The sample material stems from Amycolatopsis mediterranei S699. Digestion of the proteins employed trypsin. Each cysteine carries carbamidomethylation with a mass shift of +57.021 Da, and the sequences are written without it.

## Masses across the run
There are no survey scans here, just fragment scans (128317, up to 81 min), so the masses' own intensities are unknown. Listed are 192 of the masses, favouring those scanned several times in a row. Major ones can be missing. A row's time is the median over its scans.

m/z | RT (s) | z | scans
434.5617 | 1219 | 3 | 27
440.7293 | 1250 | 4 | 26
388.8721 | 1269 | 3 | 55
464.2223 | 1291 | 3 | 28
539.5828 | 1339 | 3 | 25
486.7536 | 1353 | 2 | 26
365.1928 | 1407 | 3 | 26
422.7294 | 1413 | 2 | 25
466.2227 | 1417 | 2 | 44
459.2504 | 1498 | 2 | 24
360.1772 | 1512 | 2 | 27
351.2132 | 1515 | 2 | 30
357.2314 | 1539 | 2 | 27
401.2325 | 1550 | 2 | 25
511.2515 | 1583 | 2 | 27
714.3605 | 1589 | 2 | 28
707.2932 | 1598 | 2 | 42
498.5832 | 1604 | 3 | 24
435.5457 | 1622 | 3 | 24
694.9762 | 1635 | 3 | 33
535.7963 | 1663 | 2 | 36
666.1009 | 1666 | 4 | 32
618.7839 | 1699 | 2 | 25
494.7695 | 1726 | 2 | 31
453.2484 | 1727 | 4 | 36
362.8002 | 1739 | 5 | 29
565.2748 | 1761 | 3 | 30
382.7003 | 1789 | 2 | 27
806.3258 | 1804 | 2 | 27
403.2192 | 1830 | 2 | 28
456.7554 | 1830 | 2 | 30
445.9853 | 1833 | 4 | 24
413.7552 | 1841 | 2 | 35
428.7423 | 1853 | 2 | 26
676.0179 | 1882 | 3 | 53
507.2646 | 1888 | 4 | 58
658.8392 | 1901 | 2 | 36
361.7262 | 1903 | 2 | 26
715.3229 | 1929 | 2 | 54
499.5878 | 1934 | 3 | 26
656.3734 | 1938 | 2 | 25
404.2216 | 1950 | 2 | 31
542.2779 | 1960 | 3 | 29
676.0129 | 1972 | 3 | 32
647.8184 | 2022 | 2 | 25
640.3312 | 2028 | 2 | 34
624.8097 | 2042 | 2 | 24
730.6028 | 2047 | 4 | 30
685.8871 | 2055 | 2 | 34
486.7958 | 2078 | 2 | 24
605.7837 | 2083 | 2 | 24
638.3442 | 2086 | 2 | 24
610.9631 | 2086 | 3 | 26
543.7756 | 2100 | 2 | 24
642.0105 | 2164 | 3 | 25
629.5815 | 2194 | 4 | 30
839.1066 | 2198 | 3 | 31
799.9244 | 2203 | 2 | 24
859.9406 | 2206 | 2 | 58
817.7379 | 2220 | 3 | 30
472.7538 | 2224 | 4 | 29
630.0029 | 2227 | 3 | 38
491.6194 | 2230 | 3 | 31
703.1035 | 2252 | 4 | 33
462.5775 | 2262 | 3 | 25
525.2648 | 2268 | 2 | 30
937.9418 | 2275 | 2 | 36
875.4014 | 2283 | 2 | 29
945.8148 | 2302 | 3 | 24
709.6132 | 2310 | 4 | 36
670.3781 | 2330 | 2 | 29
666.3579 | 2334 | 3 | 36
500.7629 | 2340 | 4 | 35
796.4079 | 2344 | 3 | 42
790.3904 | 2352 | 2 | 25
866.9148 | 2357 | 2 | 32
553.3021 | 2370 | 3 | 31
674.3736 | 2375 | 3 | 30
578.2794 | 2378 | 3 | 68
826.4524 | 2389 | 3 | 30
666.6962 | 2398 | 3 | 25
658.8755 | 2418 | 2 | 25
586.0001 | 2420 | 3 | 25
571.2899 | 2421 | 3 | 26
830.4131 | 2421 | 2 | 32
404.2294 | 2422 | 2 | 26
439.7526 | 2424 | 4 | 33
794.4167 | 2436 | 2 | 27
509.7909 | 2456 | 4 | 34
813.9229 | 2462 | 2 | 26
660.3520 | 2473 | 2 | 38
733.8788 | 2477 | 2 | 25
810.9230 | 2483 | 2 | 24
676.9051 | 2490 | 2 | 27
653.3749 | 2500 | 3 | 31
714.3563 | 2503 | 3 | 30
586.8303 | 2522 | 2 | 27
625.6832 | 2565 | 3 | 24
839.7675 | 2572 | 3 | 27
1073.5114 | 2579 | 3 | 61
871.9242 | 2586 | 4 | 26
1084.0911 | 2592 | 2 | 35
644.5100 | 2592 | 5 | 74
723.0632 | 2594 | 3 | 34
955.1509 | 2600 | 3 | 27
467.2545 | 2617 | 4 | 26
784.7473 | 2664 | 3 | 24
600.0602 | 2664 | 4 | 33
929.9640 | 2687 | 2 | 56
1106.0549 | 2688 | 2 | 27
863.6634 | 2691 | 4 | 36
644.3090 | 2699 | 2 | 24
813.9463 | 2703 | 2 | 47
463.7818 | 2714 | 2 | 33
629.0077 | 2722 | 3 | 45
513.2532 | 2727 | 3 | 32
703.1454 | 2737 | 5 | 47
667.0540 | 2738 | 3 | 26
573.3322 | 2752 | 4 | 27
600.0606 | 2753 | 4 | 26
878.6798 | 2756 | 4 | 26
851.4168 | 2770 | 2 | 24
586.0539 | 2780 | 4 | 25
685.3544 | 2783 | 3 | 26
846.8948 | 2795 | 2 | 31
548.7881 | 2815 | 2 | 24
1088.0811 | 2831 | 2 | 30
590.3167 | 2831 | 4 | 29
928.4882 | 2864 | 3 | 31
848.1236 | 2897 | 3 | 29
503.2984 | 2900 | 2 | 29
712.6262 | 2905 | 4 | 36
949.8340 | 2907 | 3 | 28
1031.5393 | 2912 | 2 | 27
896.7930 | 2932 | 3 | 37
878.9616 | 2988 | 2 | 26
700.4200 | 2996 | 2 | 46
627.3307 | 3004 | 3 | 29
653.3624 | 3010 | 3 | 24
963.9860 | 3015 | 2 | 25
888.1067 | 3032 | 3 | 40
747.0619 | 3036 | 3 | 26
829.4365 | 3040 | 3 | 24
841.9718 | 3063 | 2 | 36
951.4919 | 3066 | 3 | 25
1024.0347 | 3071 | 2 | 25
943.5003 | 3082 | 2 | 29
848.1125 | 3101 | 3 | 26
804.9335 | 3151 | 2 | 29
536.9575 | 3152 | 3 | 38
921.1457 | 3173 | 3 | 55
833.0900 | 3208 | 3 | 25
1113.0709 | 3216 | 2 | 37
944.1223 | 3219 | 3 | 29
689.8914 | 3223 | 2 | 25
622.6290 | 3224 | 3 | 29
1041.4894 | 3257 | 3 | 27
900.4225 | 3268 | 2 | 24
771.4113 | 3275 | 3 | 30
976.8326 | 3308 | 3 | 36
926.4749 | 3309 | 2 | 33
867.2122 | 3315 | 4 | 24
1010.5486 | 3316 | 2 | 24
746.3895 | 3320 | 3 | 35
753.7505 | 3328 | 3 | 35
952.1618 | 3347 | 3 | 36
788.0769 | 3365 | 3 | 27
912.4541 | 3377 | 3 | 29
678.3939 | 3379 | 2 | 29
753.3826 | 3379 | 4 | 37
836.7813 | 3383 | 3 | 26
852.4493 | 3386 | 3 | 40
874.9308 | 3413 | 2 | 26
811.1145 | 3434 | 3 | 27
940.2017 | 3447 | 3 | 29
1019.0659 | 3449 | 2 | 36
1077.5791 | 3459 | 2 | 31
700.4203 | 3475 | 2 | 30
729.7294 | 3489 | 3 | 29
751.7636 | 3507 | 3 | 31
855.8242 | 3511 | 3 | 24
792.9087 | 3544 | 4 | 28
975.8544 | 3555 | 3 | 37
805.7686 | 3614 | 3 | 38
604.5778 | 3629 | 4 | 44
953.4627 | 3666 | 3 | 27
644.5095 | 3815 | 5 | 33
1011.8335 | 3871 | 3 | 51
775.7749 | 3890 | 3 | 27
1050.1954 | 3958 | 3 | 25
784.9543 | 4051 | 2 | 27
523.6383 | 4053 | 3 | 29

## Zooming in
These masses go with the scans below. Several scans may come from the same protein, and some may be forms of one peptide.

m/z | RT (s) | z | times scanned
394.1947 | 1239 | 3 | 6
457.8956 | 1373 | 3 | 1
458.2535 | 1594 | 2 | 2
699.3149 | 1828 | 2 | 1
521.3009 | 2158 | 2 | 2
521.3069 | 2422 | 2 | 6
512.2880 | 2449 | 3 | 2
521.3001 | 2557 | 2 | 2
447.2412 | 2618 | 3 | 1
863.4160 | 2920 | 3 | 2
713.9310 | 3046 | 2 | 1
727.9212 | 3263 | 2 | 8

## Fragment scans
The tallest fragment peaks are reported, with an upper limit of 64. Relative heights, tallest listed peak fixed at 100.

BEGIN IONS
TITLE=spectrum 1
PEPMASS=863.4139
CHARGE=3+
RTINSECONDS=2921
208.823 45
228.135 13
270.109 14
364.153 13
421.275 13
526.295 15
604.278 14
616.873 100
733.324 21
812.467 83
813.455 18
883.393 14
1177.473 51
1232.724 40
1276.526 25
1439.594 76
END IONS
Match: GVDGPVGQLNIVYVDDVDEHYER
Reliability: 90%
Also possible: -
Source protein: Glyoxalase/bleomycin resistance protein/dioxygenase (RAM_42115, A0A9R0UDI0)
Ion assignments:
1439.594	y11
1177.473	y9
1276.526	y10
733.324	y5
604.278	y4
883.393	y14++

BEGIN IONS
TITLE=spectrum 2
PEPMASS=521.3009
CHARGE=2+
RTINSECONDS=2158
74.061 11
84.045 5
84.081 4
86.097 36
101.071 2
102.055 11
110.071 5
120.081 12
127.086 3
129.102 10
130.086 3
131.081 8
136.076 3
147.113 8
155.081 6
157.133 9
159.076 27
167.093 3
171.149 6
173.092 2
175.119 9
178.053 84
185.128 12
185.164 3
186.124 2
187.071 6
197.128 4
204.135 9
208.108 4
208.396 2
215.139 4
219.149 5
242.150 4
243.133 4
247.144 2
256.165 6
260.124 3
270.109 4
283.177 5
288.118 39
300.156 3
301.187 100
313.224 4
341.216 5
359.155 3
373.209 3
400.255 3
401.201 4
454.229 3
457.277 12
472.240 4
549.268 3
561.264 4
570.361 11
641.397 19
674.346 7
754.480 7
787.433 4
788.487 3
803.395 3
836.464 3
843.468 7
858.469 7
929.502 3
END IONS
Match: TGEIALGVPGK
Reliability: 99%
Also possible: -
Source protein: Carbonic anhydrase/acetyltransferase (RAM_08875, A0A9R0NTC4)
Ion assignments:
301.187	y3
288.118	b3
86.097	L/I immonium
159.076	b2
641.397	y7
457.277	y5
185.128	IA internal
570.361	y6
74.061	a1
102.055	E immonium
129.102	y1-H2O
157.133	IA-CO internal
204.135	y2
147.113	y1
131.081	a2
754.480	y8
187.071	GE internal
155.081	PG internal
84.045	E-H2O immonium
283.177	y3-H2O
341.216	ALGV internal
215.139	EI-CO internal
472.240	b5
197.128	VP internal
270.109	b3-H2O
242.150	ALG internal
84.081	K-NH3 immonium
401.201	b4
243.133	EI internal
300.156	GEI internal
373.209	a4
260.124	a3
454.229	b5-H2O
130.086	y1-NH3
400.255	y4
127.086	PG-CO internal
186.124	y2-H2O

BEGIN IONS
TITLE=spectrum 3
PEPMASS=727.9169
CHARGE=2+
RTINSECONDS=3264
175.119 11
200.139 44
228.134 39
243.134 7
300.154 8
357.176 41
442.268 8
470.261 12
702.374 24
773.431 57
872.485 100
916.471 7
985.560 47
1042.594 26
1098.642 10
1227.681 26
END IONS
Match: NIEILGIADEIVR
Reliability: 99%
Also possible: -
Source protein: NAD kinase (nadK, A0A9R0NYQ0)
Ion assignments:
872.485	y8
985.560	y9
200.139	a2
357.176	b3
228.134	b2
1227.681	y11
702.374	y6
470.261	b4
175.119	y1
1098.642	y10
300.154	IAD internal
442.268	a4
243.134	IE internal

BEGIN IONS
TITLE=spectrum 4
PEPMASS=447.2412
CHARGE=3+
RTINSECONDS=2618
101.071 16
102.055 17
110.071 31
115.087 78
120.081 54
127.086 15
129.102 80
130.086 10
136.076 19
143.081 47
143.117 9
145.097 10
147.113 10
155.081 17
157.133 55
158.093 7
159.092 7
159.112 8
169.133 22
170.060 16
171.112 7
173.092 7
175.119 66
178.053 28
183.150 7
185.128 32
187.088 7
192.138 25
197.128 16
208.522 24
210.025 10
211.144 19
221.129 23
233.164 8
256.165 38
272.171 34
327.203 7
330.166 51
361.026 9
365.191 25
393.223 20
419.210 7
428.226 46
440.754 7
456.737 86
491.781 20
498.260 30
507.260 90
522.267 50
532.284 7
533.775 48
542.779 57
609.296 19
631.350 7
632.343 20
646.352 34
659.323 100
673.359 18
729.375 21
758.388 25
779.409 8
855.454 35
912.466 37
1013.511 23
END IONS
Match: AALATGPVHEFAR
Reliability: 99%
Also possible: -
Source protein: ABC transport system ATP-binding protein (RAM_10700, A0A9R0NU42)
Ion assignments:
659.323	y5
507.260	y9++
456.737	y8++
115.087	a2
175.119	y1
542.779	y10++
157.133	AL-CO internal
120.081	F immonium
330.166	y5++
522.267	y4
533.775	y10-H2O++
143.081	b2
428.226	y7++
256.165	b3
912.466	y8
185.128	AL internal
110.071	H immonium
498.260	y9-H2O++
758.388	y6
1013.511	y9
169.133	PV-CO internal
393.223	y3
102.055	E immonium
155.081	GP internal
197.128	PV internal
127.086	GP-CO internal
145.097	AT-CO internal
158.093	y1-NH3
173.092	AT internal
327.203	b4

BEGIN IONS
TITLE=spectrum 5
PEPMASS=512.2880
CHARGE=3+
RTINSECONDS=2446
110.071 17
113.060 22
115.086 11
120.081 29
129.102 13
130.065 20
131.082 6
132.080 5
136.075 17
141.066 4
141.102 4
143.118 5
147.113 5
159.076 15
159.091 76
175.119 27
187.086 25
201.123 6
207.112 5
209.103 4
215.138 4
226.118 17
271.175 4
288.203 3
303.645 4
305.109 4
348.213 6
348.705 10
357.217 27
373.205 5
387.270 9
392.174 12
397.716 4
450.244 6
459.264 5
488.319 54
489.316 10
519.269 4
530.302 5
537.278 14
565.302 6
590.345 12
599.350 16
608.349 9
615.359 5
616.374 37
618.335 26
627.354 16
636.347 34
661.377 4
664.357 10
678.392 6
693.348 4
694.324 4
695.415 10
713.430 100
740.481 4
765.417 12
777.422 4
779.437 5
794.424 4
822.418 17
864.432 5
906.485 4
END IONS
Match: IGAHASVWPQTVLR
Reliability: 99%
Also possible: -
Source protein: Carbonic anhydrase/acetyltransferase (RAM_08875, A0A9R0NTC4)
Ion assignments:
713.430	y6
159.091	W immonium
488.319	y4
616.374	y5
636.347	b7
175.119	y1
357.217	y6++
618.335	b7-H2O
226.118	PQ internal
822.418	b8
110.071	H immonium
599.350	y5-NH3
159.076	AS internal
537.278	b6
348.705	y6-NH3++
695.415	y6-H2O
608.349	a7
387.270	y3
450.244	b5
348.213	y6-H2O++
131.082	AS-CO internal
201.123	TV internal
143.118	a2
271.175	y2-NH3
519.269	b6-H2O
141.066	AS-H2O internal
209.103	AH internal
288.203	y2

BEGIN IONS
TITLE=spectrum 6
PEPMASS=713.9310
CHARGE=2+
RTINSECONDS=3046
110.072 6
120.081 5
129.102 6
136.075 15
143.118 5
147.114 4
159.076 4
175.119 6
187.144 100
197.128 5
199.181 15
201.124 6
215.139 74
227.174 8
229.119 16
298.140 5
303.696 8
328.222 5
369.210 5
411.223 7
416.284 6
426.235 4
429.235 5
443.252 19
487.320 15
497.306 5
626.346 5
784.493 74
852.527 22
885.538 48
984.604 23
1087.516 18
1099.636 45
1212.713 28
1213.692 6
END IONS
Match: TLLDVTPTVAGVLK
Reliability: 99%
Also possible: -
Source protein: ANTAR domain-containing protein (RAM_26570, A0A9R0P006)
Ion assignments:
187.144	a2
215.139	b2
784.493	y8
885.538	y9
1099.636	y11
1212.713	y12
984.604	y10
443.252	b4
229.119	LD internal
199.181	LL-CO internal
487.320	y5
227.174	LL internal
129.102	y1-H2O
201.124	VT internal
416.284	y4
429.235	LDVT internal
328.222	b3
197.128	b2-H2O
369.210	PTVA internal
426.235	PTVAG internal
147.114	y1

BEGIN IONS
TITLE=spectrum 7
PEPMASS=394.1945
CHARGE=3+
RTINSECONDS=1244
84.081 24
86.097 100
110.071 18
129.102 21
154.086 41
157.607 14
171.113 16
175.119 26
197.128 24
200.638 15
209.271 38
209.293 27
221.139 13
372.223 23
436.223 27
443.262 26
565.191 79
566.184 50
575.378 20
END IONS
Match: no confident match

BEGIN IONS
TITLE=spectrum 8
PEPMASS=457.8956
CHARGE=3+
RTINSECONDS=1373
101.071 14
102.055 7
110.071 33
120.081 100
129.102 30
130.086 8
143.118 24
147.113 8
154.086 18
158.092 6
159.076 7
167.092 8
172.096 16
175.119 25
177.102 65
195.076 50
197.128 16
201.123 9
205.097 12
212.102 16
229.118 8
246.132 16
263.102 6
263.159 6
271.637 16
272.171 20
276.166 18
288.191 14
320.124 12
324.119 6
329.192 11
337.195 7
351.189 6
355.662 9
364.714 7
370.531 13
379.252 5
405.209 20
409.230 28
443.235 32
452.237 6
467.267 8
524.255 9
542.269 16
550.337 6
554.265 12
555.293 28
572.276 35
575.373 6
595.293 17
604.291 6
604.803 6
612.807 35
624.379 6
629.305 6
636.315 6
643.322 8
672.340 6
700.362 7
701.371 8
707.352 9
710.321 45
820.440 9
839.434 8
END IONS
Match: FDNRPVTHETR
Reliability: 99%
Also possible: -
Source protein: a variant or close relative of ABC transport system ATP-binding protein (RAM_10700, A0A9R0NU42)
Ion assignments:
120.081	F immonium
612.807	y10++
110.071	H immonium
555.293	y9++
175.119	y1
405.209	y3
276.166	y2
271.637	y4++
542.269	y4
370.531	y9+++
524.255	y4-H2O
839.434	y7
102.055	E immonium
158.092	y1-NH3
604.291	y10-NH3++
263.102	b2

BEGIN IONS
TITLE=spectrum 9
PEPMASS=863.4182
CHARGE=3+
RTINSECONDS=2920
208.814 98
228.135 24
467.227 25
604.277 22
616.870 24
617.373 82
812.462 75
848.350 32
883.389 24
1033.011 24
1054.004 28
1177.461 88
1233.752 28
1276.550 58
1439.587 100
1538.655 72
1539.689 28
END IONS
The same precursor as scan 1 and at about the same time. Shared peaks include scan 1's y4, y9, y10, y11 and y14++.
Match: GVDGPVGQLNIVYVDDVDEHYER
Reliability: 90%
Also possible: -
Source protein: Glyoxalase/bleomycin resistance protein/dioxygenase (RAM_42115, A0A9R0UDI0)
Ion assignments:
1439.587	y11
1177.461	y9
1538.655	y12
1276.550	y10
848.350	y6
467.227	y3
883.389	y14++
604.277	y4

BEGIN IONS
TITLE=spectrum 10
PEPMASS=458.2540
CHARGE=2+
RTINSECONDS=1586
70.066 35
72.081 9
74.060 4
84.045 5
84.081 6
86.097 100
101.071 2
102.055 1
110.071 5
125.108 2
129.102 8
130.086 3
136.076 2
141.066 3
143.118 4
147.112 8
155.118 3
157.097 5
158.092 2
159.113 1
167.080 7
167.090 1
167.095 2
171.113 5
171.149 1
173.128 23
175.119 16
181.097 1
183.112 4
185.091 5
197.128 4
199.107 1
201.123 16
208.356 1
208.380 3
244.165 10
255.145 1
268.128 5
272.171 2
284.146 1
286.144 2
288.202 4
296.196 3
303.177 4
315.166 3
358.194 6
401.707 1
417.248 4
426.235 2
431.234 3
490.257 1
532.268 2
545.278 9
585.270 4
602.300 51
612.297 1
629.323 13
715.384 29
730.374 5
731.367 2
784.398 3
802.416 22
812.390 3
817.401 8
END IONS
Match: LSLGNQQR
Reliability: 99%
Also possible: -
Source protein: ABC transport system ATP-binding protein (RAM_10700, A0A9R0NU42)
Ion assignments:
86.097	L/I immonium
602.300	y5
715.384	y6
173.128	a2
802.416	y7
175.119	y1
201.123	b2
545.278	y4
358.194	y6++
84.045	Q-NH3 immonium
171.113	LG internal
183.112	b2-H2O
303.177	y2
585.270	y5-NH3
143.118	LG-CO internal
296.196	b3-H2O
431.234	y3
784.398	y7-H2O
158.092	y1-NH3
101.071	Q immonium
401.707	y7++

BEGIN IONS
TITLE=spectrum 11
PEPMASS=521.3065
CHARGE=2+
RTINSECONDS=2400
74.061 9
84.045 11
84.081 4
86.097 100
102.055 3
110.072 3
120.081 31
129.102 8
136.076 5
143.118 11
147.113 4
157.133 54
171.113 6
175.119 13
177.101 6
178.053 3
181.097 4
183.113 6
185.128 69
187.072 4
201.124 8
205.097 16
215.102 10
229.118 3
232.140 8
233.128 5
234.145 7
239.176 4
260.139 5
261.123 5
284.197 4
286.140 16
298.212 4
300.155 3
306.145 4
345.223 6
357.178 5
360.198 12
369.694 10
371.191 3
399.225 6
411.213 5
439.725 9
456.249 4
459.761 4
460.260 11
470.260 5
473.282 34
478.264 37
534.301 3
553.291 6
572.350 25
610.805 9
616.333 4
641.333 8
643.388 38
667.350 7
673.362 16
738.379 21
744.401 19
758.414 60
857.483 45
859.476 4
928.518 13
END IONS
Match: LAVDAVLQGR
Reliability: 99%
Also possible: -
Source protein: NAD kinase (nadK, A0A9R0NYQ0)
Ion assignments:
86.097	L/I immonium
185.128	b2
758.414	y7
157.133	a2
857.483	y8
643.388	y6
473.282	y4
572.350	y5
286.140	AVD internal
175.119	y1
928.518	y9
360.198	y3
143.118	AV-CO internal
84.045	Q-NH3 immonium
215.102	VD internal
232.140	y2
399.225	b4
171.113	AV internal
357.178	AVDA internal
470.260	b5
284.197	b3
187.072	DA internal
Likely interfering peptide: FGTPYPFSK, 2+, precursor 522.26. Ions: y1 147.113, b2 205.097, y2 234.145, b3 306.145, y4 478.264, y5 641.333, y6 738.379

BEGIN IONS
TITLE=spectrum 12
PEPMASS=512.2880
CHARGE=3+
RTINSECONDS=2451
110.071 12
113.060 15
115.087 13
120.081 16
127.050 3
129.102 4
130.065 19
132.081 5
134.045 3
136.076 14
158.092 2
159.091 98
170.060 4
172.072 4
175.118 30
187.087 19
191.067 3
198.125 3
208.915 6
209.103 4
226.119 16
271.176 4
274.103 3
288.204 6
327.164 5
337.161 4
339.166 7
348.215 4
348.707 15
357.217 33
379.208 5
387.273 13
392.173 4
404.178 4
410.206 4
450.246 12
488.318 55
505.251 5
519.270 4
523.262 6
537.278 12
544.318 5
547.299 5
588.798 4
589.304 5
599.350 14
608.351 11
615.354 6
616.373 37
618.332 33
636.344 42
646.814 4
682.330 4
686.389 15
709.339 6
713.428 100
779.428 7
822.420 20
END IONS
Same precursor as scan 5 and at about the same time. The peaks in common include scan 5's b8, y1, y2, y3, y4, y5, y6 and y6++.
Match: IGAHASVWPQTVLR
Reliability: 99%
Also possible: -
Source protein: Carbonic anhydrase/acetyltransferase (RAM_08875, A0A9R0NTC4)
Ion assignments:
713.428	y6
159.091	W immonium
488.318	y4
636.344	b7
616.373	y5
357.217	y6++
618.332	b7-H2O
175.118	y1
822.420	b8
226.119	PQ internal
348.707	y6-NH3++
599.350	y5-NH3
387.273	y3
537.278	b6
450.246	b5
110.071	H immonium
608.351	a7
288.204	y2
379.208	b4
327.164	PQT internal
348.215	y6-H2O++
519.270	b6-H2O
209.103	AH internal
271.176	y2-NH3
337.161	GAHA internal
198.125	PQ-CO internal
158.092	y1-NH3

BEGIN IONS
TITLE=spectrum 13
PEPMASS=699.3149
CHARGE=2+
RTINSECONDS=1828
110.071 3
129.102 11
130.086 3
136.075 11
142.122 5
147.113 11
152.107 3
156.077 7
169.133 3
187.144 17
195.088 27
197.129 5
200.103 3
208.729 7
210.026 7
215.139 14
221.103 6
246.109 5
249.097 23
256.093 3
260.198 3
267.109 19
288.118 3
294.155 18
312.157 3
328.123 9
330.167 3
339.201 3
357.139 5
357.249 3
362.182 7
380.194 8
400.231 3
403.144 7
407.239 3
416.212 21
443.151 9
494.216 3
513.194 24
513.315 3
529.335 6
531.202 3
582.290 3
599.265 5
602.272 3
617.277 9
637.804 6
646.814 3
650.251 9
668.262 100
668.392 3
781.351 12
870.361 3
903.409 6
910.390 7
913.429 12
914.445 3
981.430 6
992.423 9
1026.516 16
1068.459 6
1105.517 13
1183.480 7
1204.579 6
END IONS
Match: LTDSAEIPQDGDH
Reliability: 99%
Also possible: -
Source protein: NAD kinase (nadK, A0A9R0NYQ0)
Ion assignments:
668.262	y6
513.194	PQDGD internal
187.144	a2
215.139	b2
781.351	y7
328.123	y3
650.251	y6-H2O
617.277	b6
443.151	y4
1183.480	y11
403.144	DSAE internal
910.390	y8
156.077	y1
981.430	y9
1068.459	y10
197.129	b2-H2O
599.265	b6-H2O
110.071	H immonium
312.157	b3-H2O
288.118	SAE internal
339.201	IPQ internal
330.167	b3
Likely interfering peptide: GHVIFNEGEPGDK, 2+, precursor 699.84. Ions: y1 147.113, b2 195.088, b3 294.155, b4 407.239, y4 416.212, y10 1105.517, y11 1204.579

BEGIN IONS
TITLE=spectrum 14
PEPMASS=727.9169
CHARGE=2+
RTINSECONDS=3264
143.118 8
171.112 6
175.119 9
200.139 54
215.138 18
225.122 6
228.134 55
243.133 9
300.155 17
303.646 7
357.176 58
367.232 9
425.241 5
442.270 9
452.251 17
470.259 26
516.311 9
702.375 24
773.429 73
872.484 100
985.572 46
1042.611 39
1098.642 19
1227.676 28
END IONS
The same precursor as scan 3 and at about the same time. Shared peaks include scan 3's b3, b4, y1, y6, y8, y9, y10 and y11.
Match: NIEILGIADEIVR
Reliability: 99%
Also possible: -
Source protein: NAD kinase (nadK, A0A9R0NYQ0)
Ion assignments:
872.484	y8
357.176	b3
228.134	b2
200.139	a2
985.572	y9
1227.676	y11
470.259	b4
702.375	y6
1098.642	y10
215.138	IE-CO internal
300.155	IAD internal
452.251	b4-H2O
175.119	y1
243.133	IE internal
516.311	y4
143.118	LG-CO internal
225.122	IE-H2O internal
171.112	LG internal

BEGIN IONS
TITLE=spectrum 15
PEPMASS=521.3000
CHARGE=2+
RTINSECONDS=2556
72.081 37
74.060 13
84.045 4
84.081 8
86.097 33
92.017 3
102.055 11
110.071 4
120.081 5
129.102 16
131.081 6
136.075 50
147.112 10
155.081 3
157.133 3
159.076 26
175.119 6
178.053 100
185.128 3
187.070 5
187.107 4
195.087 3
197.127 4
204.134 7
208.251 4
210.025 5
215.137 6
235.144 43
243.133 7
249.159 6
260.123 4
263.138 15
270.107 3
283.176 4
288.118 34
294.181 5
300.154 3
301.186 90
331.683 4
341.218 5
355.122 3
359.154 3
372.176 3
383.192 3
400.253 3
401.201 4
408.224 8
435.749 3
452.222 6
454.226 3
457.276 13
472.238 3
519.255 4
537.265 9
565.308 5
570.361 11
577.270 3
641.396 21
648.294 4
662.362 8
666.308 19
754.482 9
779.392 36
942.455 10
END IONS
The same precursor as scan 2, but 7 min later. Shared peaks include that scan's y1, y2, y3, y4, y5, y6, y7 and y8.
Match: TGEIALGVPGK
Reliability: 99%
Also possible: -
Source protein: Carbonic anhydrase/acetyltransferase (RAM_08875, A0A9R0NTC4)
Ion assignments:
301.186	y3
72.081	V immonium
288.118	b3
86.097	L/I immonium
159.076	b2
641.396	y7
129.102	y1-H2O
74.060	a1
457.276	y5
570.361	y6
102.055	E immonium
147.112	y1
754.482	y8
84.081	K-NH3 immonium
243.133	EI internal
204.134	y2
215.137	EI-CO internal
131.081	a2
187.070	GE internal
341.218	ALGV internal
84.045	E-H2O immonium
401.201	b4
187.107	y2-NH3
283.176	y3-H2O
197.127	VP internal
260.123	a3
472.238	b5
400.253	y4
300.154	GEI internal
270.107	b3-H2O
155.081	PG internal
454.226	b5-H2O
185.128	IA internal
383.192	b4-H2O
157.133	IA-CO internal
Likely interfering peptide: VYIEENFK, 2+, precursor 521.27. Ions: b2 263.138, y2 294.181, y3 408.224, y4 537.265, y5 666.308, y6 779.392, y7 942.455

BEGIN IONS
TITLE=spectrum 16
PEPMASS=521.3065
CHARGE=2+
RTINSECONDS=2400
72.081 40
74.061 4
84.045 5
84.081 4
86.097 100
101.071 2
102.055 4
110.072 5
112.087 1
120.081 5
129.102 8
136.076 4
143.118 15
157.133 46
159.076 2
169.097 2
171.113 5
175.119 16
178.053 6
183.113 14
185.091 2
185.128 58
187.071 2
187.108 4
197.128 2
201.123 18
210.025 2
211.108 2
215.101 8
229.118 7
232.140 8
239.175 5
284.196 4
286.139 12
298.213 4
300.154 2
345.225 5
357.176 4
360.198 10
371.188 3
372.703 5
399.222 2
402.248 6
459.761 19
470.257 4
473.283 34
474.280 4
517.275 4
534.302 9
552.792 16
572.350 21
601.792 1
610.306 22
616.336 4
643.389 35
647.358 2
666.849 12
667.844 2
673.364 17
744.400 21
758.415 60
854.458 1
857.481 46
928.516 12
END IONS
Same precursor as scan 11 and at about the same time. Recurring here: scan 11's y2, y3, y4, y5, y6, y7, y8 and y9.
Match: LAVDAVLQGR
Reliability: 99%
Also possible: -
Source protein: NAD kinase (nadK, A0A9R0NYQ0)
Ion assignments:
86.097	L/I immonium
758.415	y7
185.128	b2
857.481	y8
157.133	a2
72.081	V immonium
643.389	y6
473.283	y4
572.350	y5
175.119	y1
143.118	AV-CO internal
286.139	AVD internal
928.516	y9
360.198	y3
215.101	VD internal
232.140	y2
84.045	Q-NH3 immonium
171.113	AV internal
470.257	b5
357.176	AVDA internal
284.196	b3
187.108	VD-CO internal
399.222	b4
101.071	Q immonium
187.071	DA internal
159.076	DA-CO internal
112.087	R-NH3 immonium

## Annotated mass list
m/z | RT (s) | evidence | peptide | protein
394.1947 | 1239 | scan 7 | no label | -
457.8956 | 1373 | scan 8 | FDNRPVTHETR | a variant or close relative of ABC transport system ATP-binding protein (A0A9R0NU42)
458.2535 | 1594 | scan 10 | LSLGNQQR | ABC transport system ATP-binding protein (A0A9R0NU42)
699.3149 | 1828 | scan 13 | LTDSAEIPQDGDH | nadK
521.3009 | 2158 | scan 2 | TGEIALGVPGK | Carbonic anhydrase/acetyltransferase (A0A9R0NTC4)
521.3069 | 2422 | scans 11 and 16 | LAVDAVLQGR | nadK
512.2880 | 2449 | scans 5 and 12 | IGAHASVWPQTVLR | Carbonic anhydrase/acetyltransferase (A0A9R0NTC4)
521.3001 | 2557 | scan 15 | TGEIALGVPGK | Carbonic anhydrase/acetyltransferase (A0A9R0NTC4)
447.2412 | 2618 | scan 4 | AALATGPVHEFAR | ABC transport system ATP-binding protein (A0A9R0NU42)
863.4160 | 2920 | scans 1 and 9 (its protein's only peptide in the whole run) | GVDGPVGQLNIVYVDDVDEHYER | Glyoxalase/bleomycin resistance protein/dioxygenase (A0A9R0UDI0) (rests on one peptide)
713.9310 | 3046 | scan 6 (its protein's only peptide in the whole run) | TLLDVTPTVAGVLK | ANTAR domain-containing protein (A0A9R0P006) (rests on one peptide)
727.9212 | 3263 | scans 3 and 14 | NIEILGIADEIVR | nadK

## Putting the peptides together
- Scans 2, 5, 12 and 15: 2 peptides of Carbonic anhydrase/acetyltransferase (RAM_08875, A0A9R0NTC4). These scans cover residues 31-44 and 129-139 of its 176 residues.
- Scans 3, 11, 13, 14 and 16: 3 peptides of NAD kinase (nadK, A0A9R0NYQ0). These scans cover residues 29-41, 121-130 and 276-288 of its 288 residues.
- Scans 4, 8 and 10: 3 peptides of ABC transport system ATP-binding protein (RAM_10700, A0A9R0NU42) or of its close relatives.